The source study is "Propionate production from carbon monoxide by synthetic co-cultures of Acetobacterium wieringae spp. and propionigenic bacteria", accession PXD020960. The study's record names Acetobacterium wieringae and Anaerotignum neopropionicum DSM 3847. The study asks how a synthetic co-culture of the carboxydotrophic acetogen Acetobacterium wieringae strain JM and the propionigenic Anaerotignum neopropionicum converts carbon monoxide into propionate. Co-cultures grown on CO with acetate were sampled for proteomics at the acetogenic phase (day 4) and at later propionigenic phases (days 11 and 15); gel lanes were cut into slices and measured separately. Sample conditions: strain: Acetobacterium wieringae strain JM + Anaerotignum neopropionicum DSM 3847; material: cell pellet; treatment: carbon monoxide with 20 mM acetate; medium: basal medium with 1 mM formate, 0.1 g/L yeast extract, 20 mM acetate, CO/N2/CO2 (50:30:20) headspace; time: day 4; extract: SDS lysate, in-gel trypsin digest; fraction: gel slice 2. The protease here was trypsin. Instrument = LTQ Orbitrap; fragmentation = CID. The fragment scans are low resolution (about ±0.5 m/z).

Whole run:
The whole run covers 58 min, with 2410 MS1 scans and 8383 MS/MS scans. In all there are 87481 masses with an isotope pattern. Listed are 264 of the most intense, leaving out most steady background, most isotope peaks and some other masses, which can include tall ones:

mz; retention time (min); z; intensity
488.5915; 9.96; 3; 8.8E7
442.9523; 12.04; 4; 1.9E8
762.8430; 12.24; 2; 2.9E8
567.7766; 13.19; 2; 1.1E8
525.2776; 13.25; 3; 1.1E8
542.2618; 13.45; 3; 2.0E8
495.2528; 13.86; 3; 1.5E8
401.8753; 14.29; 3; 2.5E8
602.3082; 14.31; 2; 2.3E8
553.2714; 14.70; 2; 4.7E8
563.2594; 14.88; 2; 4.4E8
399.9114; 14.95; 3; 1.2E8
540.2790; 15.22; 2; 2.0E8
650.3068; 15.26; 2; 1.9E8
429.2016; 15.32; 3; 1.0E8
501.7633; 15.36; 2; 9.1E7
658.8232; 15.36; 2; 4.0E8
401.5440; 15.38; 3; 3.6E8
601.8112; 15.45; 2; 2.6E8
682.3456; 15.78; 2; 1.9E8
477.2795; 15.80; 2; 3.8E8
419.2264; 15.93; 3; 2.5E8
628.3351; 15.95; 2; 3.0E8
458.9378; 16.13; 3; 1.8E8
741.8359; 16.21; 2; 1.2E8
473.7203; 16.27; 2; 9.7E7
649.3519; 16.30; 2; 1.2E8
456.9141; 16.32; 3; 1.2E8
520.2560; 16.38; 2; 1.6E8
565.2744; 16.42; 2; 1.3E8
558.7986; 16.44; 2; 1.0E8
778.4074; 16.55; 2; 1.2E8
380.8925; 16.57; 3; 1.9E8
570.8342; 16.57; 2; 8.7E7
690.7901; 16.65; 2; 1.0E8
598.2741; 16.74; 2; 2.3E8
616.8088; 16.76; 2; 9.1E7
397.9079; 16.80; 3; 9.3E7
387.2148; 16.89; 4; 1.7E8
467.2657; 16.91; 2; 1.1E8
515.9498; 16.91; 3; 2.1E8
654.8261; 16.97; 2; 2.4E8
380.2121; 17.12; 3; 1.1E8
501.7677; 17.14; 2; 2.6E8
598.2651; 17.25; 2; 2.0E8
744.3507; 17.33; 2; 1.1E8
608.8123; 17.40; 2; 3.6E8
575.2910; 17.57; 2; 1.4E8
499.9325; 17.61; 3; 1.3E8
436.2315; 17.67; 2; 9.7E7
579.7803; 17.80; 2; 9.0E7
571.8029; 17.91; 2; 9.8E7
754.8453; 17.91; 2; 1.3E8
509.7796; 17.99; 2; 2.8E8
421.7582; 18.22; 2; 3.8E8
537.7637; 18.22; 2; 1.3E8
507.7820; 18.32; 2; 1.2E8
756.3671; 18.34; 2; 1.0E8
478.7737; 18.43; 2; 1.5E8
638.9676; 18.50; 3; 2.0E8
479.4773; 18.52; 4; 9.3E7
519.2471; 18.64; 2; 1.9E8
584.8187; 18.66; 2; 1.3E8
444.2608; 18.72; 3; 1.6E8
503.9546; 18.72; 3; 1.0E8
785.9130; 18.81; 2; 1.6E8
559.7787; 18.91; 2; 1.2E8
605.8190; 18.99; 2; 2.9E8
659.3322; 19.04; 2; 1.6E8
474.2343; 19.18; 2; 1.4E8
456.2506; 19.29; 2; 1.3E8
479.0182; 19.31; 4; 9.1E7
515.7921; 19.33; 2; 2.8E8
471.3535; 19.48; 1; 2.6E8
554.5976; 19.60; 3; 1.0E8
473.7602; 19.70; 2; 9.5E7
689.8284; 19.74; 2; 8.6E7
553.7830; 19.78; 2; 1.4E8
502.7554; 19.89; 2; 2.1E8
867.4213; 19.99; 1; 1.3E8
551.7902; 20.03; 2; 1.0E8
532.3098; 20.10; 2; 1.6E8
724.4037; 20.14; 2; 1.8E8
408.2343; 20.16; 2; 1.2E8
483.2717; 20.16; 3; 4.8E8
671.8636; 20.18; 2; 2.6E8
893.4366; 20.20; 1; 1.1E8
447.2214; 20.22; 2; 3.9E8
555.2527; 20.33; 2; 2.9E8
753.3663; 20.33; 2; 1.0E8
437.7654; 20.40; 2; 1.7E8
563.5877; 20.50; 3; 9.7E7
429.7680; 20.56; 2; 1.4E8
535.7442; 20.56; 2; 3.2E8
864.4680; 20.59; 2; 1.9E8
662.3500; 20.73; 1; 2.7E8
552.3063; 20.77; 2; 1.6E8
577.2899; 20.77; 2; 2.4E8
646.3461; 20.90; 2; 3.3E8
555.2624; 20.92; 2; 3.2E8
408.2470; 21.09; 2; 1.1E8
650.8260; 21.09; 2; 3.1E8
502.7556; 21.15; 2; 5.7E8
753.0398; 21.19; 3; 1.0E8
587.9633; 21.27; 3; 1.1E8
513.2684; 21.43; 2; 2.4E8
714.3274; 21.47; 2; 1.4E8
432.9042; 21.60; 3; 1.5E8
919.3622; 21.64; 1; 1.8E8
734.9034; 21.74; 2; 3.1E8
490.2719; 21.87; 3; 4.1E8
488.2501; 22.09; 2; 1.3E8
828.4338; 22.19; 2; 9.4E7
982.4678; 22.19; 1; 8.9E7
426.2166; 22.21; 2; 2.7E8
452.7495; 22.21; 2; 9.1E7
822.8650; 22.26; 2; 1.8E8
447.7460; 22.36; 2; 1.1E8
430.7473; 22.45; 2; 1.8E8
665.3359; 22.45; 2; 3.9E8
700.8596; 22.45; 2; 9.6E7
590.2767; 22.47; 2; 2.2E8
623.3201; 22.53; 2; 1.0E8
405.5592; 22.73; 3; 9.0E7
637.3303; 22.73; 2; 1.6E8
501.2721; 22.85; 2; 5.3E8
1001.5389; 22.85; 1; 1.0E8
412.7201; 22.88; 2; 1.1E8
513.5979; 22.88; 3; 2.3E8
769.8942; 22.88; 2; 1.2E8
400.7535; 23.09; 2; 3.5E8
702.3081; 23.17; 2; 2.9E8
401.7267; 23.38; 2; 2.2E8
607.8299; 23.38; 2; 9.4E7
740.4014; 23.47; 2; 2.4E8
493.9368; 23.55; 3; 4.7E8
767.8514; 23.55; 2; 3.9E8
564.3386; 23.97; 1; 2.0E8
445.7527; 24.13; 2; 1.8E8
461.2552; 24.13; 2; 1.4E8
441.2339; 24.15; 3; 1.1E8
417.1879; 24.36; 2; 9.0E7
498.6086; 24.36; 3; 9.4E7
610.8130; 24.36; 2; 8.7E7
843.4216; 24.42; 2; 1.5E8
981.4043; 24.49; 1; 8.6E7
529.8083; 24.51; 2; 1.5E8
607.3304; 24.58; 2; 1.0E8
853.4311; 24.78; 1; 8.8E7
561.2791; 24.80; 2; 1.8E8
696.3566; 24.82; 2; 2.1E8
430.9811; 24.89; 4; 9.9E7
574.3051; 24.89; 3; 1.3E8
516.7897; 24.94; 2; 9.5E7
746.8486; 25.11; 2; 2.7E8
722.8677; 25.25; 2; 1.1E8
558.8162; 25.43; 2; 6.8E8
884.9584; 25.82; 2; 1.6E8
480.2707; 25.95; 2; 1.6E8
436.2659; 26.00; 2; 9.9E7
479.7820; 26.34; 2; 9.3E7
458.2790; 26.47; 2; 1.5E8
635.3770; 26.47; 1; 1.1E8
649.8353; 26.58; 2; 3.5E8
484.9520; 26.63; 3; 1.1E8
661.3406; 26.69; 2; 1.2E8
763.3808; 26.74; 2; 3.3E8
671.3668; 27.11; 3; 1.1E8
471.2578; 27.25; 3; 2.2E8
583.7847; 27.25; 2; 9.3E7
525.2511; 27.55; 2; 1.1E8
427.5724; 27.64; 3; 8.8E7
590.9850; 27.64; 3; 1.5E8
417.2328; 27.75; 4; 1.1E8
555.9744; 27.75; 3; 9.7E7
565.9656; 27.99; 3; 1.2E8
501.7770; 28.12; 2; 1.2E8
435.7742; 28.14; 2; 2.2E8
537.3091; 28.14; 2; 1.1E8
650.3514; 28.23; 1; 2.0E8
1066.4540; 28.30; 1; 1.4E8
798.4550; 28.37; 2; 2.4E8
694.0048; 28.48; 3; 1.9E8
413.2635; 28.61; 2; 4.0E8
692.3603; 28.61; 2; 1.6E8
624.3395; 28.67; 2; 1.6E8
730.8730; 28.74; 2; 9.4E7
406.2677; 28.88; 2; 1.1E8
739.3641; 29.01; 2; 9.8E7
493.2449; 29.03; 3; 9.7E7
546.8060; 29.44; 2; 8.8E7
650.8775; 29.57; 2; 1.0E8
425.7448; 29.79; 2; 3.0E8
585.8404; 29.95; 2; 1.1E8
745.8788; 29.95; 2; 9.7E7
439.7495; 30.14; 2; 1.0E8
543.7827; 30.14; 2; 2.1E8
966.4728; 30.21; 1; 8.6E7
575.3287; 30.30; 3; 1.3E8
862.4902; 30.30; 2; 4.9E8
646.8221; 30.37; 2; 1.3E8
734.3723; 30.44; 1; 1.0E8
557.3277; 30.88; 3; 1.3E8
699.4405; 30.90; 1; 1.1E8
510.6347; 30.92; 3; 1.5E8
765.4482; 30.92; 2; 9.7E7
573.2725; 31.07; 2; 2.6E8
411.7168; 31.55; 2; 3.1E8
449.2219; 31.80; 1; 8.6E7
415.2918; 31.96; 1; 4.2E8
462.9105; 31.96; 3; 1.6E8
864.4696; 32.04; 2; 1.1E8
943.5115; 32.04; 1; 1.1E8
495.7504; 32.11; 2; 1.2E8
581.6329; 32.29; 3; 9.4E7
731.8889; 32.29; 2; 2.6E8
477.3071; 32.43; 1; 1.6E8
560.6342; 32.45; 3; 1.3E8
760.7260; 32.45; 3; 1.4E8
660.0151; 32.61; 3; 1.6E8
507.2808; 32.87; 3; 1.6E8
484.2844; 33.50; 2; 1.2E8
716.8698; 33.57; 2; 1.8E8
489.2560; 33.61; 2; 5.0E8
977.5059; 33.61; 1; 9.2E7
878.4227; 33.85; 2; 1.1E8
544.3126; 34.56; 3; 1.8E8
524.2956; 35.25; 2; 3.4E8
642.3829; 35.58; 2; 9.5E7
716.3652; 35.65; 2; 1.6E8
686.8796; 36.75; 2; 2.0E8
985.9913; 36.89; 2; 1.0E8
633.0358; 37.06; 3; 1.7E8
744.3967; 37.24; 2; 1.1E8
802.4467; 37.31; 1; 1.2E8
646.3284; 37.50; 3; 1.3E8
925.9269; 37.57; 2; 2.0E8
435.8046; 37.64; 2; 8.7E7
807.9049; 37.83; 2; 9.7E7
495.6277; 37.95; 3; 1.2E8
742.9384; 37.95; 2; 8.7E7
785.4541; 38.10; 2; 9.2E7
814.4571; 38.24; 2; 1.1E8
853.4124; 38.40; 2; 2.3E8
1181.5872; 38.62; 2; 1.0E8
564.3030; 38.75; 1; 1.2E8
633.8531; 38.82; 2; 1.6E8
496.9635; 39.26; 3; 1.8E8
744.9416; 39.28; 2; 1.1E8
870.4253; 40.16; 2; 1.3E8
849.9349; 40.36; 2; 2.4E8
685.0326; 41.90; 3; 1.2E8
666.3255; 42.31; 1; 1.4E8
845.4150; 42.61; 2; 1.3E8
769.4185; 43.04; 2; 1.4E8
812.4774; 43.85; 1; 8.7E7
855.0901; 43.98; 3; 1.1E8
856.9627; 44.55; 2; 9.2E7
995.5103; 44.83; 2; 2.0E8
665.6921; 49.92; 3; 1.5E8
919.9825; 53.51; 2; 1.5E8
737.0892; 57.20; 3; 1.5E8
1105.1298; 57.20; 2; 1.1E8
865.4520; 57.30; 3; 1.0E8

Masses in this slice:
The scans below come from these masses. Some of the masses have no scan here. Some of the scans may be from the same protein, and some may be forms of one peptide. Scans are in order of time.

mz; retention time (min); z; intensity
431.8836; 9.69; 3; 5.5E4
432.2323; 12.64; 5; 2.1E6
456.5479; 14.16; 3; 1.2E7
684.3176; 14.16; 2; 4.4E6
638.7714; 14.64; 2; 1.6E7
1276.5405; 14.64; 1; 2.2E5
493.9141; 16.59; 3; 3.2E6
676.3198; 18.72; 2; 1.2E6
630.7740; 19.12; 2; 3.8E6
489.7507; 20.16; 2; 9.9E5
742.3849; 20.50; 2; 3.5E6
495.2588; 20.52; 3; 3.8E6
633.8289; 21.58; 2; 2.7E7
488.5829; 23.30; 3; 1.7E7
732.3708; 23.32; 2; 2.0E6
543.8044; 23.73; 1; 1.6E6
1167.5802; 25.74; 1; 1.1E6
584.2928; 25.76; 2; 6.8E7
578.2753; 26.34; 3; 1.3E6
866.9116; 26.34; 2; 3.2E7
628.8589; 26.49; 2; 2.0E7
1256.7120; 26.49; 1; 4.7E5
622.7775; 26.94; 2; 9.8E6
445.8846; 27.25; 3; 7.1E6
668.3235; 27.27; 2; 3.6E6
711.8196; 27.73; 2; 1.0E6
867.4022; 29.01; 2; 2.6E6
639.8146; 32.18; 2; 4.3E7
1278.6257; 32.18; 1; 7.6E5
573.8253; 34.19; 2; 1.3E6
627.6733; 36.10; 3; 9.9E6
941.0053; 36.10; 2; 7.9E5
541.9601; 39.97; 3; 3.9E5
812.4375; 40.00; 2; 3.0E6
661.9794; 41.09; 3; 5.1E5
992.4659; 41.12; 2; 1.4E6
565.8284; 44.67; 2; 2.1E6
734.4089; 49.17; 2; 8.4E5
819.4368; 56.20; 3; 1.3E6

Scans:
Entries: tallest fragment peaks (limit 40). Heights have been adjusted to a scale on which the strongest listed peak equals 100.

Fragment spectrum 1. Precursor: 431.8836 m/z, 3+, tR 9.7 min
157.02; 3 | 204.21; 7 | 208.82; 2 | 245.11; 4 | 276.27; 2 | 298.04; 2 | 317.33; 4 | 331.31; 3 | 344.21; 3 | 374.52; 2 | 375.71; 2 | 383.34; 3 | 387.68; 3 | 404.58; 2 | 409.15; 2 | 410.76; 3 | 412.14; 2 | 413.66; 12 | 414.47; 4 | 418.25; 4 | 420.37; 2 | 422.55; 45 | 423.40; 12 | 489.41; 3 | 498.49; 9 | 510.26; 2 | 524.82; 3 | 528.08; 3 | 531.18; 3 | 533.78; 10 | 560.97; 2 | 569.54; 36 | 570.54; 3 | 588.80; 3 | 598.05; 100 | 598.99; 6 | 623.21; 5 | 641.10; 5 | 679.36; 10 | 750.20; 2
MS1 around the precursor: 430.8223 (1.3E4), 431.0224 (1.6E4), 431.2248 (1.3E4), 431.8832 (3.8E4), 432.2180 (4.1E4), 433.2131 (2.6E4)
Ranking: not identified

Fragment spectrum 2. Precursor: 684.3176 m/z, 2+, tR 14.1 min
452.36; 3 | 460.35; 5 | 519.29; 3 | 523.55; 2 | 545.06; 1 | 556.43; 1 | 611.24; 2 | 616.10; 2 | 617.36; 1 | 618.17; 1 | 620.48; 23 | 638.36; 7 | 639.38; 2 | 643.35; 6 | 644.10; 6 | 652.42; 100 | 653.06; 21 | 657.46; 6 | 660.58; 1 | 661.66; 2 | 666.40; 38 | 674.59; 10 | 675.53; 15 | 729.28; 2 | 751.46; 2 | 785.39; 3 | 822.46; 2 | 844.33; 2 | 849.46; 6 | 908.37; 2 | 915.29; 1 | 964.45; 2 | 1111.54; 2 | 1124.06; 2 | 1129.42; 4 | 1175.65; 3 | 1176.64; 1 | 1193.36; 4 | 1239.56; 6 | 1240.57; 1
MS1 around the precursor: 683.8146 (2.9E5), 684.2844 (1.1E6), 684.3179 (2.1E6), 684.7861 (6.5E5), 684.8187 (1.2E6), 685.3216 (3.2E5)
Ranking:
- KGAM[Oxidation]DM[Oxidation]LEVADR (99%)
Source protein: R-phenyllactate dehydratase subunit alpha (fldB, A0A136WE19, Anaerotignum neopropionicum)
Matched peaks:
666.40  b6
620.48  y11++
675.53  parent-H2O++
638.36  a6
849.46  y7
1239.56  y11
460.35  y4
1175.65  b11-H2O
519.29  b5
751.46  a7
908.37  b8
1240.57  y11 isotope
1176.64  b11-H2O isotope

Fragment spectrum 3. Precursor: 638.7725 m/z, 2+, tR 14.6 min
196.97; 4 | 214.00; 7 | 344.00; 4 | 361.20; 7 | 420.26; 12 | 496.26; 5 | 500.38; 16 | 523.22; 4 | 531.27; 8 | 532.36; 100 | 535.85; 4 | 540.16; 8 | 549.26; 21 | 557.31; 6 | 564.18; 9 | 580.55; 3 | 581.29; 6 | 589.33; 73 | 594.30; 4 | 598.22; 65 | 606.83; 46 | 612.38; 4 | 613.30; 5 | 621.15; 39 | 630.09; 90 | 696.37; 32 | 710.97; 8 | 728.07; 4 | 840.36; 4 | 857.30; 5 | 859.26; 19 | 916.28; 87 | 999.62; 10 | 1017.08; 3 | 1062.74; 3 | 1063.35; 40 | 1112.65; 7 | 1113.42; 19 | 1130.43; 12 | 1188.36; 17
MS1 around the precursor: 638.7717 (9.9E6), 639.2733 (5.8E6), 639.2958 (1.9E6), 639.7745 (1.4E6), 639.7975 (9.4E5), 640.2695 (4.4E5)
Ranking:
- VNM[Oxidation]GYM[Oxidation]EC[Carbamidomethyl]LK (99%)
Source protein: R-phenyllactate dehydratase subunit alpha (fldB, A0A136WE19, Anaerotignum neopropionicum)
Matched peaks:
532.36  y8++
630.09  parent-H2O++
916.28  y7
589.33  y9++
1063.35  y8
696.37  y5
549.26  y4
859.26  y6
1113.42  b9-NH3
420.26  y3
1130.43  b9
564.18  b5-NH3
531.27  y4-H2O
214.00  b2
361.20  b3
581.29  b5
857.30  b7
523.22  y8-H2O++
344.00  b3-NH3
728.07  b6
196.97  b2-NH3
840.36  b7-NH3

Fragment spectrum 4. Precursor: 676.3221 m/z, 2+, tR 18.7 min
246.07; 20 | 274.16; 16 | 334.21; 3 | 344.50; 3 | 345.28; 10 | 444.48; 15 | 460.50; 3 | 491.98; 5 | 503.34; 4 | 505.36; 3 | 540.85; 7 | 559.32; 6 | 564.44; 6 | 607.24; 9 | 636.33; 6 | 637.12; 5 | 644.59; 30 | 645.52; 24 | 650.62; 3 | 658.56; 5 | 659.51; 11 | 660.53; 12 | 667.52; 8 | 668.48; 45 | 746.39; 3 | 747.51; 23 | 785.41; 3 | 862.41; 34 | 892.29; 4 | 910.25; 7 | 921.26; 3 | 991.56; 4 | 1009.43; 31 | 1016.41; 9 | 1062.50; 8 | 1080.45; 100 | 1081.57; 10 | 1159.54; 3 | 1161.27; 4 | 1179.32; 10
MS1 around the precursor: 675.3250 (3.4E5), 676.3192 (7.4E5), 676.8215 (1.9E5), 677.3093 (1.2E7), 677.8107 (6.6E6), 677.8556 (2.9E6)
Against scan 2, this peptide measures about 15.99 Da lighter. The peaks in common include that scan's y4. Moved by the same mass: scan 2's b5 to 503.34, b8 to 892.29.
Ranking:
- KGAMDM[Oxidation]LEVADR (80%)
- KGAM[Oxidation]DMLEVADR (10%)
The doubt is over which residue is modified.
Source protein: R-phenyllactate dehydratase subunit alpha (fldB, A0A136WE19, Anaerotignum neopropionicum)
Matched peaks (top candidate):
1062.50  b10
667.52  parent-H2O++
503.34  b5
991.56  b9
892.29  b8
460.50  y4
746.39  b7-NH3
1159.54  b11-H2O

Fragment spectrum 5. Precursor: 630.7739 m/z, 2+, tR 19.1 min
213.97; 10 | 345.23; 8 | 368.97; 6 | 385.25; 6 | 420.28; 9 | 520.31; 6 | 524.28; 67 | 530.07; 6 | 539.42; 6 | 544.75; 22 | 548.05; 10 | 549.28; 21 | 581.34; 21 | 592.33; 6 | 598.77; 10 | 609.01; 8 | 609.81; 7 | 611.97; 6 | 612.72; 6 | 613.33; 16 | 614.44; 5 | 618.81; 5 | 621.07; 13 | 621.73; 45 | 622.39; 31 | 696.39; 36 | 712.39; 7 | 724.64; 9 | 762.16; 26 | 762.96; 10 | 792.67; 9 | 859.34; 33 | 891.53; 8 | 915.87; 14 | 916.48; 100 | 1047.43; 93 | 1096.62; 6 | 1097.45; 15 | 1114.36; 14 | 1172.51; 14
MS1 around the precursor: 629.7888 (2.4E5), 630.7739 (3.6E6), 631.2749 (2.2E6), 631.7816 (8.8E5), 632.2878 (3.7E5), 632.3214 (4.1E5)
Against scan 3, this peptide measures about 16.00 Da lighter. The peaks in common include scan 3's b2, y3, y4, y5, y6 and y7. Moved by the same mass, divided by the ion's charge: scan 3's b3 to 345.23, b6 to 712.39, b9 to 1114.36, y8 to 1047.43, y8++ to 524.28.
Ranking:
- VNMGYM[Oxidation]EC[Carbamidomethyl]LK (99%)
Source protein: R-phenyllactate dehydratase subunit alpha (fldB, A0A136WE19, Anaerotignum neopropionicum)
Matched peaks:
916.48  y7
1047.43  y8
524.28  y8++
621.73  parent-H2O++
696.39  y5
859.34  y6
581.34  y9++
549.28  y4
1097.45  b9-NH3
1114.36  b9
213.97  b2
548.05  b5-NH3
420.28  y3
345.23  b3
712.39  b6
1096.62  b9-H2O
385.25  b4-NH3

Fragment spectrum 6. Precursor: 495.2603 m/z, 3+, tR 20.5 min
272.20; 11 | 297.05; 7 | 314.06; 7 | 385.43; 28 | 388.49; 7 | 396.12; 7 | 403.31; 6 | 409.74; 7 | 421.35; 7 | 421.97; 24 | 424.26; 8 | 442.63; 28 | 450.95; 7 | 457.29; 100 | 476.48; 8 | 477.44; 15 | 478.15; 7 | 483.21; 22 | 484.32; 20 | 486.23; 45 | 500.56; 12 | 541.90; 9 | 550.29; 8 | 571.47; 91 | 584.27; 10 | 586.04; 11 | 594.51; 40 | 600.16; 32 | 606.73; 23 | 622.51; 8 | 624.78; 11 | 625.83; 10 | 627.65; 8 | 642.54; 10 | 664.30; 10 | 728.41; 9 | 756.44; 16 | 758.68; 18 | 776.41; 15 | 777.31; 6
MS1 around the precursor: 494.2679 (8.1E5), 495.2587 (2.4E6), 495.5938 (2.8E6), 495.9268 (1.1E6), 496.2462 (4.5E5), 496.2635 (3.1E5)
Ranking:
- HSYLVQNAADIPR (99%)
Source protein: Acetolactate synthase (ilvB_2, A0A1F2PI33)
Matched peaks:
457.29  b8++
571.47  y5
600.16  b5
385.43  y3
421.97  b7++
756.44  y7
500.56  y4
272.20  y2
642.54  y6
728.41  b6
550.29  b10++
388.49  b3

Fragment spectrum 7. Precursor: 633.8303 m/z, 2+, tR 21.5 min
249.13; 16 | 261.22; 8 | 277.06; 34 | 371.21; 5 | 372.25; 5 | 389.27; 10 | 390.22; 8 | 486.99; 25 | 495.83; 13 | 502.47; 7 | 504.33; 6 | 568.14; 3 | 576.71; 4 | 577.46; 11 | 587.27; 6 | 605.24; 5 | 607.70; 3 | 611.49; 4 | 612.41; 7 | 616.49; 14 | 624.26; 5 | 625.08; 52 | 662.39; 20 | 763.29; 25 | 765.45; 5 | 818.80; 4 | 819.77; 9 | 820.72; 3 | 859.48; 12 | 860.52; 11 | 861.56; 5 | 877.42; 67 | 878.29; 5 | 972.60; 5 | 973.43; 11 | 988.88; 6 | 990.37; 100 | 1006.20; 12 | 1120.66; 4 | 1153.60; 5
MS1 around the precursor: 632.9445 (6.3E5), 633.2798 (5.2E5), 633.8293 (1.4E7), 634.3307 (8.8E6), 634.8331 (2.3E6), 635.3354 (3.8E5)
Ranking:
- IYINTC[Carbamidomethyl]LQNK (99%)
Source protein: R-phenyllactate dehydratase subunit alpha (fldB, A0A136WE19, Anaerotignum neopropionicum)
Matched peaks:
990.37  y8
877.42  y7
625.08  parent-H2O++
277.06  b2
486.99  y8-H2O++ or b4-NH3
763.29  y6
662.39  y5
249.13  a2
495.83  y8++
859.48  y7-H2O
577.46  y9++
973.43  y8-NH3
389.27  y3
261.22  y2
502.47  y4
587.27  b5-H2O
504.33  b4
972.60  y8-H2O
1153.60  y9
371.21  y3-H2O
605.24  b5
765.45  b6
1120.66  b9

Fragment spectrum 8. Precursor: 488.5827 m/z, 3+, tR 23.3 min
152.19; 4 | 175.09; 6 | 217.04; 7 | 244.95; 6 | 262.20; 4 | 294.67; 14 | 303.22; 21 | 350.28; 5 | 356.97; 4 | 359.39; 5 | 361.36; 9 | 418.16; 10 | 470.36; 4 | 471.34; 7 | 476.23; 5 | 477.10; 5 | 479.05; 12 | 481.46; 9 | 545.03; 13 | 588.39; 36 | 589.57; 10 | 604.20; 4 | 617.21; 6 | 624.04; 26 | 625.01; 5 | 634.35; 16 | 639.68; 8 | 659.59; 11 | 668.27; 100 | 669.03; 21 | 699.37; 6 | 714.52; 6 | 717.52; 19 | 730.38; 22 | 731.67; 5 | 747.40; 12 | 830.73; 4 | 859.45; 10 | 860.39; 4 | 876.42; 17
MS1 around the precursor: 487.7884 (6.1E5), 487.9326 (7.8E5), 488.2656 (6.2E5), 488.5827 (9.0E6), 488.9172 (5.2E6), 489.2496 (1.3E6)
Ranking:
- KGAMDMLEVADRK (99%)
Source protein: R-phenyllactate dehydratase subunit alpha (fldB, A0A136WE19, Anaerotignum neopropionicum)
Matched peaks:
668.27  y12++
588.39  y5
730.38  b7-NH3
303.22  y2
717.52  y6
876.42  b8
634.35  b6
294.67  y5++
747.40  b7
659.59  b12++ or y12-H2O++
859.45  b8-NH3
418.16  y3
589.57  y5 isotope
481.46  y8++
639.68  y11++
471.34  y4-H2O
699.37  y6-H2O
359.39  y6++
350.28  y6-H2O++
860.39  b8-NH3 isotope
152.19  y2++
604.20  y10++

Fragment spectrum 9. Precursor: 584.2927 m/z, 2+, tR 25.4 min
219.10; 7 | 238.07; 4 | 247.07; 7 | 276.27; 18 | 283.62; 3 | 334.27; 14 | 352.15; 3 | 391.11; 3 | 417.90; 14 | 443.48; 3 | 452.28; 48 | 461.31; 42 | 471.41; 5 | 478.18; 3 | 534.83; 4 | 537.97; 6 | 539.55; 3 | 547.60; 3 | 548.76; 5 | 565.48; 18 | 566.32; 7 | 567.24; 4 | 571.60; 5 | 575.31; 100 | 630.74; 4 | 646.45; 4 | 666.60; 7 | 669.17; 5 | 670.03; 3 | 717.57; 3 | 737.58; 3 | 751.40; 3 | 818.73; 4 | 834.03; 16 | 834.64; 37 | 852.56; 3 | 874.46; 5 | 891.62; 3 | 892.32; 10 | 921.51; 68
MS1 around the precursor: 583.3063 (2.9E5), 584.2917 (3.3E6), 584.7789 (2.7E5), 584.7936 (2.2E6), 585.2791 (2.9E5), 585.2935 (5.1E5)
Ranking:
- VFSPAQFDTR (99%)
Source protein: R-phenyllactate dehydratase subunit alpha (fldB, A0A136WE19, Anaerotignum neopropionicum)
Matched peaks:
575.31  parent-H2O++
921.51  y8
452.28  y8-H2O++
461.31  y8++
834.64  y7
276.27  y2
334.27  b3
417.90  y7++
892.32  b8
247.07  b2
219.10  a2
874.46  b8-H2O
534.83  y9++
737.58  y6
391.11  y3

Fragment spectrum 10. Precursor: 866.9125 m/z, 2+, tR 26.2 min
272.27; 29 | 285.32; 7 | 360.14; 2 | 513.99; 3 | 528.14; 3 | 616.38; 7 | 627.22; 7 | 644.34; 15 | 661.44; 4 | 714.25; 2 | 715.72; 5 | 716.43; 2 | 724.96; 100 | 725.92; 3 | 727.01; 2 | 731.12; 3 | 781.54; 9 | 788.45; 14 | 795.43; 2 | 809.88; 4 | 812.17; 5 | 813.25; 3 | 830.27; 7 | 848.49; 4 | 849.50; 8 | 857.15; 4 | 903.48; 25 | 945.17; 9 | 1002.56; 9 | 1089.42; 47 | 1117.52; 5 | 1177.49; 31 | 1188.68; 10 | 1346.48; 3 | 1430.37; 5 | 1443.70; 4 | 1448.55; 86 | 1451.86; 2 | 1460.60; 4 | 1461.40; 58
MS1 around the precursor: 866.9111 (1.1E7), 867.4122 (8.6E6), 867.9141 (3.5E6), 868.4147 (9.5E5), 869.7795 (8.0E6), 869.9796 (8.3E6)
Ranking:
- NGLPYVSVDGDQTDPR (99%)
Source protein: R-phenyllactate dehydratase subunit alpha (fldB, A0A136WE19, Anaerotignum neopropionicum)
Matched peaks:
724.96  y13++
1448.55  y13
1461.40  b14
1089.42  y10
272.27  y2
903.48  y8
644.34  b6
788.45  y7
1188.68  y11
781.54  y14++
1002.56  y9 or b10
285.32  b3
627.22  b6-NH3
1117.52  b11
1443.70  b14-H2O
809.88  y15++
528.14  b5-NH3

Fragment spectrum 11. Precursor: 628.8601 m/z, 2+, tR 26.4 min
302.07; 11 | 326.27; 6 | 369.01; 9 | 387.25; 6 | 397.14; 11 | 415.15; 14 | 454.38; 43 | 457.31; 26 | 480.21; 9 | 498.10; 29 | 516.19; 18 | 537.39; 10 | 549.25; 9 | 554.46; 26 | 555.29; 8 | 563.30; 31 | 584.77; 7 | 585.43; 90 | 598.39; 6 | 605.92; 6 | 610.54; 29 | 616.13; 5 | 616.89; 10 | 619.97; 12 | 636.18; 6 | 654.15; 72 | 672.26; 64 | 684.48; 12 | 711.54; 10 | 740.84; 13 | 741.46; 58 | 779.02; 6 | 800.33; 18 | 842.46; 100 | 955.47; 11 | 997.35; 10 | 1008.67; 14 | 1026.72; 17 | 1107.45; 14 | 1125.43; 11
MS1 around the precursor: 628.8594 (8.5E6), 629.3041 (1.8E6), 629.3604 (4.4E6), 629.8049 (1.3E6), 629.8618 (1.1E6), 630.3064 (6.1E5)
Ranking:
- ETAITGVKPEVL (99%)
Source protein: R-phenyllactate dehydratase subunit alpha (fldB, A0A136WE19, Anaerotignum neopropionicum)
Matched peaks:
842.46  y8
585.43  y5
654.15  b7-H2O
672.26  b7
741.46  y7
563.30  b11++
498.10  b5-H2O
457.31  y4
800.33  b8
516.19  b5
1026.72  y10 or b10
1107.45  b11-H2O
1008.67  b10-H2O or y10-H2O
415.15  b4
684.48  y6
619.97  parent-H2O++
1125.43  b11
397.14  b4-H2O
302.07  b3
955.47  y9
387.25  a4

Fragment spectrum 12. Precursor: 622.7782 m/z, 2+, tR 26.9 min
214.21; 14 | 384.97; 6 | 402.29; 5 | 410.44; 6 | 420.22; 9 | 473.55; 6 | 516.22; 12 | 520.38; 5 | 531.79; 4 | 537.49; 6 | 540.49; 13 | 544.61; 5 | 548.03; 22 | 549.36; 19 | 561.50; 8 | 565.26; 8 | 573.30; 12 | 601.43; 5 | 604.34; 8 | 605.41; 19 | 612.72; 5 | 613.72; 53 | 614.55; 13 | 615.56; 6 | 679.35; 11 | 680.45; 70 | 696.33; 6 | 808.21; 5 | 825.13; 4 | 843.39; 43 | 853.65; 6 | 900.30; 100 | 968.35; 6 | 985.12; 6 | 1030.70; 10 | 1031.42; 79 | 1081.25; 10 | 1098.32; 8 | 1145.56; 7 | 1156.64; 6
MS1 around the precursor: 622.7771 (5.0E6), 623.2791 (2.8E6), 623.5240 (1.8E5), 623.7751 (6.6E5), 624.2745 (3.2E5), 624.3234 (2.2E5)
Against scan 5, the neutral mass is about 15.99 Da lighter. Shared peaks include scan 5's b2, y3 and y4. Shifted by that mass: scan 5's b6 to 696.33, b9 to 1098.32, y5 to 680.45, y6 to 843.39, y7 to 900.30.
Ranking:
- VNMGYMEC[Carbamidomethyl]LK (99%)
Source protein: R-phenyllactate dehydratase subunit alpha (fldB, A0A136WE19, Anaerotignum neopropionicum)
Matched peaks:
900.30  y7
1031.42  y8
680.45  y5
613.72  parent-H2O++
843.39  y6
549.36  y4
214.21  b2
573.30  y9++
516.22  y8++
679.35  b6-NH3
1081.25  b9-NH3
420.22  y3
565.26  b5
1098.32  b9
1145.56  y9
696.33  b6
968.35  b8-NH3
808.21  b7-NH3

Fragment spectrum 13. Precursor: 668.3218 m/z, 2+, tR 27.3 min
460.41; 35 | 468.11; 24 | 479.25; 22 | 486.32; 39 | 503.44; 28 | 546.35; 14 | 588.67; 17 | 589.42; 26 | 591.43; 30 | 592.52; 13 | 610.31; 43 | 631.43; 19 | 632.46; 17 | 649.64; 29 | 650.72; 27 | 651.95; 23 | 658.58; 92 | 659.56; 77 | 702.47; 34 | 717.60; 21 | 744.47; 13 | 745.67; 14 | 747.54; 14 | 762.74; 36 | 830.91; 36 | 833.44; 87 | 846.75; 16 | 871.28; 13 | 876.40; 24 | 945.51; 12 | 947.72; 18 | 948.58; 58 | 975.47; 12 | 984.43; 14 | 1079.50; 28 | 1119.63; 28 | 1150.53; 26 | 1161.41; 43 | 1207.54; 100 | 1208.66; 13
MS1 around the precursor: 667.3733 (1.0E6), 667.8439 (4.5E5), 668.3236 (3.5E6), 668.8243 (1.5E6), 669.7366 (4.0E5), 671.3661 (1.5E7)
Compared with scan 2, the neutral mass is about 31.99 Da lighter. Recurring here: scan 2's y4. Moved by the same mass: scan 2's b8 to 876.40, y11 to 1207.54.
Ranking:
- KGAMDMLEVADR (99%)
Source protein: R-phenyllactate dehydratase subunit alpha (fldB, A0A136WE19, Anaerotignum neopropionicum)
Matched peaks:
1207.54  y11
833.44  y7
948.58  y8
1161.41  b11
486.32  b5-NH3
460.41  y4
702.47  y6
1079.50  y9
503.44  b5
1150.53  y10
589.42  y5
876.40  b8
747.54  b7
1208.66  y11 isotope
975.47  b9

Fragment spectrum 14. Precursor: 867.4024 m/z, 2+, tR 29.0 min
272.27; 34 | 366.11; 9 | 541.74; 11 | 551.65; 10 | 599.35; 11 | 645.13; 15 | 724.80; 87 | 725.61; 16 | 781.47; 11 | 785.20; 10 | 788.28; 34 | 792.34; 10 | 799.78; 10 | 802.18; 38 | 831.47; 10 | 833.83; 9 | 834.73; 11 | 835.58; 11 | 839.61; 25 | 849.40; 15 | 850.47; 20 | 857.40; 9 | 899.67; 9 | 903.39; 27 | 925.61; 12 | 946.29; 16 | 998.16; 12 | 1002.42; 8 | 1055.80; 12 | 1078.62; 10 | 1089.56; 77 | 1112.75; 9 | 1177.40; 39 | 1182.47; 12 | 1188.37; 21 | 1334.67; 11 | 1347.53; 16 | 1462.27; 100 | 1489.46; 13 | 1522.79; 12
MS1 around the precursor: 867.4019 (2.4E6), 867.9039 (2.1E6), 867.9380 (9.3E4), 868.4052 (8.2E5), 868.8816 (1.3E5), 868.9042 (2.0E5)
Against scan 10, this peptide measures about 0.98 Da heavier. Shared peaks include that scan's y2, y7, y8, y10, y11, y13++ and y14++.
Ranking:
- N[Deamidated]GLPYVSVDGDQTDPR (95%)
Source protein: R-phenyllactate dehydratase subunit alpha (fldB, A0A136WE19, Anaerotignum neopropionicum)
Matched peaks:
724.80  y13++
1089.56  y10
272.27  y2
788.28  y7
903.39  y8
1188.37  y11
946.29  b9
1347.53  b13
645.13  b6
781.47  y14++
599.35  y5-NH3
831.47  b8
366.11  b4-NH3
1002.42  y9

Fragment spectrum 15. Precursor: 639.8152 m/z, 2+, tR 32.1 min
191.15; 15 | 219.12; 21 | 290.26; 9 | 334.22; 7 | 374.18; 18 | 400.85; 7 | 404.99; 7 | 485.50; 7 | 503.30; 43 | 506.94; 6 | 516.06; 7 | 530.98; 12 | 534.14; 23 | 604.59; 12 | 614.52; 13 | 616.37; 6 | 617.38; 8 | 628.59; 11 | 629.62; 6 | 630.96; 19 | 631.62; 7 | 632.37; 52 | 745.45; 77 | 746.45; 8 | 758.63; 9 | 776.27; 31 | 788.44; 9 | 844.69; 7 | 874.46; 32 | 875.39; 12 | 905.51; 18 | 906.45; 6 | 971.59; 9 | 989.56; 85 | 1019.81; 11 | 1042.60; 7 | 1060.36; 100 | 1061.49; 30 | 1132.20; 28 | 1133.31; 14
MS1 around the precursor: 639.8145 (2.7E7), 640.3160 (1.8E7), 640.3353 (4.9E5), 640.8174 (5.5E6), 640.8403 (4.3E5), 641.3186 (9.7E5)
Ranking:
- AFADELEENLK (99%)
Source protein: R-phenyllactate dehydratase subunit alpha (fldB, A0A136WE19, Anaerotignum neopropionicum)
Matched peaks:
1060.36  y9
989.56  y8
745.45  y6
632.37  y5
503.30  y4
874.46  y7
776.27  b7
1061.49  y9 isotope
534.14  b5
219.12  b2
630.96  parent-H2O++
905.51  b8
374.18  y3
191.15  a2
530.98  y9++
604.59  y10++
875.39  y7 isotope
971.59  y8-H2O
290.26  b3
746.45  y6 isotope
404.99  b4
516.06  b5-H2O
1042.60  y9-H2O
906.45  b8 isotope

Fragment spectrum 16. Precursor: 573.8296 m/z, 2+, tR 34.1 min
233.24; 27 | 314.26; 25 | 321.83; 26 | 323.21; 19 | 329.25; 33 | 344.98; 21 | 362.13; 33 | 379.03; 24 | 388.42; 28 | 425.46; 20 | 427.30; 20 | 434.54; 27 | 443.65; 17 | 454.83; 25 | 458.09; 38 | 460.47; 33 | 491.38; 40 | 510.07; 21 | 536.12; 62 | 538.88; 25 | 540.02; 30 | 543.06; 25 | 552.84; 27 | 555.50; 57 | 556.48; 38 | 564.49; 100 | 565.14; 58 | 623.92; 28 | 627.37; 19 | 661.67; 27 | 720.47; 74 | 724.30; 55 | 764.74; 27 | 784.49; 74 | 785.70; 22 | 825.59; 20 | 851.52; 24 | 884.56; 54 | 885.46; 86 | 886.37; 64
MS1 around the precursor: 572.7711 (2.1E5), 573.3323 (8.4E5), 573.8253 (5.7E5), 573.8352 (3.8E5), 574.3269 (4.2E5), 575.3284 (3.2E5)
Ranking:
- VDVLLAIM[Oxidation]EK (90%)
Source protein: R-phenyllactate dehydratase subunit alpha (fldB, A0A136WE19, Anaerotignum neopropionicum)
Matched peaks:
564.49  parent-H2O++
720.47  y6
536.12  y4
724.30  b7
540.02  b5
314.26  b3
427.30  b4

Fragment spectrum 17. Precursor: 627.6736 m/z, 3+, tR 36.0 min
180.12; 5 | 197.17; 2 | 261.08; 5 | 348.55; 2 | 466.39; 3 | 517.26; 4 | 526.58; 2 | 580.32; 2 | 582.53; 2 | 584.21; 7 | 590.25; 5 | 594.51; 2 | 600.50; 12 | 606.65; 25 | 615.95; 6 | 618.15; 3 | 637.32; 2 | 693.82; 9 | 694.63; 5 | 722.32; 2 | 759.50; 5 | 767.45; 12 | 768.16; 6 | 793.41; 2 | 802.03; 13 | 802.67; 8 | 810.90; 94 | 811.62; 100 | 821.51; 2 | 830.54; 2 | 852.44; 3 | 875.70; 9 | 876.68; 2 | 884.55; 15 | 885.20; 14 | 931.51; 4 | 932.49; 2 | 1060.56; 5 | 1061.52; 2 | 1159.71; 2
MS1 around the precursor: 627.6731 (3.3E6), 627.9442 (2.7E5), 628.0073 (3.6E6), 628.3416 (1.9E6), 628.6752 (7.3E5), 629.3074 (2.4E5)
Ranking:
- LM[Oxidation]SFLNVETAEIIKEK (99%)
Source protein: R-phenyllactate dehydratase subunit alpha (fldB, A0A136WE19, Anaerotignum neopropionicum)
Matched peaks:
810.90  y14++
884.55  y15++
802.03  y14-H2O++
767.45  y13++
875.70  y15-H2O++
693.82  y12++
1060.56  y9
759.50  y6
261.08  b2
931.51  y8
517.26  y4
466.39  y8++
793.41  a7
722.32  b6
637.32  y11++
1159.71  y10
830.54  y7
1061.52  y9 isotope

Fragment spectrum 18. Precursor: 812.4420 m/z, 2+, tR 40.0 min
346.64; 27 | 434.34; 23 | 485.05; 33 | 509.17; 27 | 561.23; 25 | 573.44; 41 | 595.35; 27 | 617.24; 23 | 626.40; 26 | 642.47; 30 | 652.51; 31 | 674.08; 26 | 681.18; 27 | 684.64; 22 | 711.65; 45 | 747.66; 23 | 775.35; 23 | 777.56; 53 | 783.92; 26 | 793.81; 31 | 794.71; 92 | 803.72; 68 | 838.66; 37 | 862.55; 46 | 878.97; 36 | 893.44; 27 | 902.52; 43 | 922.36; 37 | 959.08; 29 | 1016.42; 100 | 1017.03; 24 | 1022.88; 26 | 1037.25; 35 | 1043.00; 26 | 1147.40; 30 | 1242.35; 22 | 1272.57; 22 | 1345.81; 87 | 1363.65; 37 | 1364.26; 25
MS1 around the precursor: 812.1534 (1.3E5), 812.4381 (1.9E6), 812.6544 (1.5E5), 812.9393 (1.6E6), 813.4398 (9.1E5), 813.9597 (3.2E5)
Compared with scan 17, this peptide measures about 257.13 Da lighter. Moved by the same mass, divided by the ion's charge: that scan's y7 to 573.44 (y5 here), y10 to 902.52 (y8 here), y11++ to 509.17 (y9++ here).
Ranking:
- LM[Oxidation]SFLNVETAEIIK (99%)
Source protein: R-phenyllactate dehydratase subunit alpha (fldB, A0A136WE19, Anaerotignum neopropionicum)
Matched peaks:
1016.42  y9
803.72  parent-H2O++
902.52  y8
573.44  y5
1363.65  y12
509.17  y9++

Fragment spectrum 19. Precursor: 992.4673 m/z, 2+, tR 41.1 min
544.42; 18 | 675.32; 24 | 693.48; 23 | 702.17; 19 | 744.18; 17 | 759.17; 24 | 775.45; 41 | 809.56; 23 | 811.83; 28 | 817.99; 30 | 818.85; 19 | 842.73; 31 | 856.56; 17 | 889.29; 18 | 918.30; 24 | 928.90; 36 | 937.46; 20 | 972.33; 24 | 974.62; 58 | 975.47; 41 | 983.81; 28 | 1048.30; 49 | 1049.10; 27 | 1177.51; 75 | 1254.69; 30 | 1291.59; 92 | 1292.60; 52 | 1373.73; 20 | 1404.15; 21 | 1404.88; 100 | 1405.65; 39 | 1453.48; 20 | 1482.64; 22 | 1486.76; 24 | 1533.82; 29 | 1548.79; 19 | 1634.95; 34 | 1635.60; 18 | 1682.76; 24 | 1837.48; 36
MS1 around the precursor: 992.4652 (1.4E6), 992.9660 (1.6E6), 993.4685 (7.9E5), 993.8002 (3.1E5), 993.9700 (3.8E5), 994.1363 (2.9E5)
Ranking:
- YSVTELNEC[Carbamidomethyl]LDELDGVK (99%)
Source protein: Thioether cross-link-forming SCIFF peptide maturase (scfB, A0A1F2PIU3)
Matched peaks:
1404.88  y12
1291.59  y11
1177.51  y10
1292.60  y11 isotope
1048.30  y9
775.45  y7
1634.95  y14
817.99  y14++
1533.82  y13
983.81  parent-H2O++
918.30  b8-H2O
675.32  b6-H2O
693.48  b6
1453.48  b12
1548.79  b13-H2O

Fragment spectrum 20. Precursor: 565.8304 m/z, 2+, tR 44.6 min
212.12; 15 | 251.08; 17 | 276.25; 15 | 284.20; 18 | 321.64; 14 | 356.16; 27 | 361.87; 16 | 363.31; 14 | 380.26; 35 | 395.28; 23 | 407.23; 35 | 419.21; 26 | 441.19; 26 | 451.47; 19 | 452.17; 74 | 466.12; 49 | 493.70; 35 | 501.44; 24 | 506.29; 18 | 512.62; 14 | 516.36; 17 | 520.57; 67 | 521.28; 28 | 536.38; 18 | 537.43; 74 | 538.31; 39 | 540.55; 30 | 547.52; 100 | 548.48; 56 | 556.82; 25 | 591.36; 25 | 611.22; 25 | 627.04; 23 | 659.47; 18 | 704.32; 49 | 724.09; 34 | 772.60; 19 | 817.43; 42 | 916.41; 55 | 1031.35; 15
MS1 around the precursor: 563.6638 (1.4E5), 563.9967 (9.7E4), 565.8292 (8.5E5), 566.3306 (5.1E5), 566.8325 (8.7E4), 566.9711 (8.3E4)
Ranking:
- VDVLLAIMEK (99%)
Source protein: R-phenyllactate dehydratase subunit alpha (fldB, A0A136WE19, Anaerotignum neopropionicum)
Matched peaks:
916.41  y8
704.32  y6
817.43  y7
407.23  y3
556.82  parent-H2O++
611.22  b6
591.36  y5
516.36  y9++
1031.35  y9
276.25  y2

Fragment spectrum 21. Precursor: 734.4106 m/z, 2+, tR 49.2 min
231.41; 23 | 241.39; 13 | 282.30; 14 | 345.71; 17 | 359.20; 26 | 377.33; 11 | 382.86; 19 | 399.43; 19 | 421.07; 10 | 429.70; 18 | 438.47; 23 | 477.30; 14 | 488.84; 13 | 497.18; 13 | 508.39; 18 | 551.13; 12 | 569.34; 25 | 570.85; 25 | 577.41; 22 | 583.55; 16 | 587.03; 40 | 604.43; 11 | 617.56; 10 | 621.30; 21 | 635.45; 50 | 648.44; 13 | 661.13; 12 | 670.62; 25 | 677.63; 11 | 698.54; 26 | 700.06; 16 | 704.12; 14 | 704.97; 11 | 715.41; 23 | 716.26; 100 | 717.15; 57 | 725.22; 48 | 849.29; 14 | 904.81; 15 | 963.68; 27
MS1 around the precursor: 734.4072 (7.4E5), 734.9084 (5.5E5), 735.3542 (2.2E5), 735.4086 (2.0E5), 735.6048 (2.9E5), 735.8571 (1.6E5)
Ranking: none found

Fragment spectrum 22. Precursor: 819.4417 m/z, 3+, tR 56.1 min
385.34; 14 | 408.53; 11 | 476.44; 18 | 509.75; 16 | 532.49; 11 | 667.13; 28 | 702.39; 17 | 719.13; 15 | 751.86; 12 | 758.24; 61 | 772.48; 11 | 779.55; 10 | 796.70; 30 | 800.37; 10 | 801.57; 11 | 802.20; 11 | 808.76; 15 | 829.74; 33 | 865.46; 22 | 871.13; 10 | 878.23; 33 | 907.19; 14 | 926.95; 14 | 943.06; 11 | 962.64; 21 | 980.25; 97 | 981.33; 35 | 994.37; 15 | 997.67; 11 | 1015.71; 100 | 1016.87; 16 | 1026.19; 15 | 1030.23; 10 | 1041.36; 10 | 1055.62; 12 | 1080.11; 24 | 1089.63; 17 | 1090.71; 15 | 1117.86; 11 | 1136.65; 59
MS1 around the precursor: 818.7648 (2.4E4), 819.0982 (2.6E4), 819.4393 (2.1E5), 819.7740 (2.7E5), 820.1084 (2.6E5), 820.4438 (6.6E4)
Ranking:
- LALEAGEDPKNNPLEYILESIK (90%)
Source protein: [FeFe] hydrogenase H-cluster radical SAM maturase HydG (hydG, A0ABY6HGX2)
Matched peaks:
1015.71  y18++
980.25  y17++
758.24  y20+++
1136.65  y20++
829.74  y14++
878.23  b16++
796.70  b15++
1080.11  y19++
865.46  y7
476.44  y4
1089.63  y9-H2O
702.39  y6
1090.71  y9-H2O isotope
994.37  y8
1055.62  b19++

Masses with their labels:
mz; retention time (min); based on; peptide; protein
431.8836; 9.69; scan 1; no label; -
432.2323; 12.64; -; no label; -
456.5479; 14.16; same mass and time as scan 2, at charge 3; KGAM[Oxidation]DM[Oxidation]LEVADR; fldB
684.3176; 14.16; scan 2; KGAM[Oxidation]DM[Oxidation]LEVADR; fldB
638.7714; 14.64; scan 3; VNM[Oxidation]GYM[Oxidation]EC[Carbamidomethyl]LK; fldB
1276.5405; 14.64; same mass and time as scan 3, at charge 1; VNM[Oxidation]GYM[Oxidation]EC[Carbamidomethyl]LK; fldB
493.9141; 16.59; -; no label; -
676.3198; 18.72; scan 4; KGAMDM[Oxidation]LEVADR (site uncertain); fldB
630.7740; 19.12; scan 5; VNMGYM[Oxidation]EC[Carbamidomethyl]LK; fldB
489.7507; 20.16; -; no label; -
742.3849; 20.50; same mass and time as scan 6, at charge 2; HSYLVQNAADIPR; Acetolactate synthase (A0A1F2PI33)
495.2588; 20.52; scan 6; HSYLVQNAADIPR; Acetolactate synthase (A0A1F2PI33)
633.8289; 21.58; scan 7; IYINTC[Carbamidomethyl]LQNK; fldB
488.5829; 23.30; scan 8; KGAMDMLEVADRK; fldB
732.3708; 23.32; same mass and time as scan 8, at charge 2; KGAMDMLEVADRK; fldB
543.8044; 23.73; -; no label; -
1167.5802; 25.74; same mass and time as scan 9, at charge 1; VFSPAQFDTR; fldB
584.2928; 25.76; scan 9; VFSPAQFDTR; fldB
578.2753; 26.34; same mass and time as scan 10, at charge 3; NGLPYVSVDGDQTDPR; fldB
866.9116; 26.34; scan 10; NGLPYVSVDGDQTDPR; fldB
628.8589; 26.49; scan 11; ETAITGVKPEVL; fldB
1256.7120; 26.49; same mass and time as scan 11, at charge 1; ETAITGVKPEVL; fldB
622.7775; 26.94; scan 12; VNMGYMEC[Carbamidomethyl]LK; fldB
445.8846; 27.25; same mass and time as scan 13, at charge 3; KGAMDMLEVADR; fldB
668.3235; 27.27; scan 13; KGAMDMLEVADR; fldB
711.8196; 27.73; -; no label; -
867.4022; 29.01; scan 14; N[Deamidated]GLPYVSVDGDQTDPR; fldB
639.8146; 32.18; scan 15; AFADELEENLK; fldB
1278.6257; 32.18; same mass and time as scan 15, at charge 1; AFADELEENLK; fldB
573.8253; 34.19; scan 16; VDVLLAIM[Oxidation]EK; fldB
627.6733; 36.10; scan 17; LM[Oxidation]SFLNVETAEIIKEK; fldB
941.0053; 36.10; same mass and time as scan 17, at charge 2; LM[Oxidation]SFLNVETAEIIKEK; fldB
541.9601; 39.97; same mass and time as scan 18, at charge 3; LM[Oxidation]SFLNVETAEIIK; fldB
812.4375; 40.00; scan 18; LM[Oxidation]SFLNVETAEIIK; fldB
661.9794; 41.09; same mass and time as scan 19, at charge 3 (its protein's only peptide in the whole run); YSVTELNEC[Carbamidomethyl]LDELDGVK; scfB (rests on one peptide)
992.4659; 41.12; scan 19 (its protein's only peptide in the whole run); YSVTELNEC[Carbamidomethyl]LDELDGVK; scfB (rests on one peptide)
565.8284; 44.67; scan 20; VDVLLAIMEK; fldB
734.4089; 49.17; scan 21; no label; -
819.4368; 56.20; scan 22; LALEAGEDPKNNPLEYILESIK; hydG

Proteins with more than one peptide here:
- Scans 2, 3, 4, 5, 7, 8, 9, 10, 11, 12, 13, 14, 15, 16, 17, 18 and 20: 11 peptides of R-phenyllactate dehydratase subunit alpha (fldB, A0A136WE19, Anaerotignum neopropionicum). These scans cover residues 67-79, 91-112, 251-261, 330-349 and 365-406 of its 422 residues.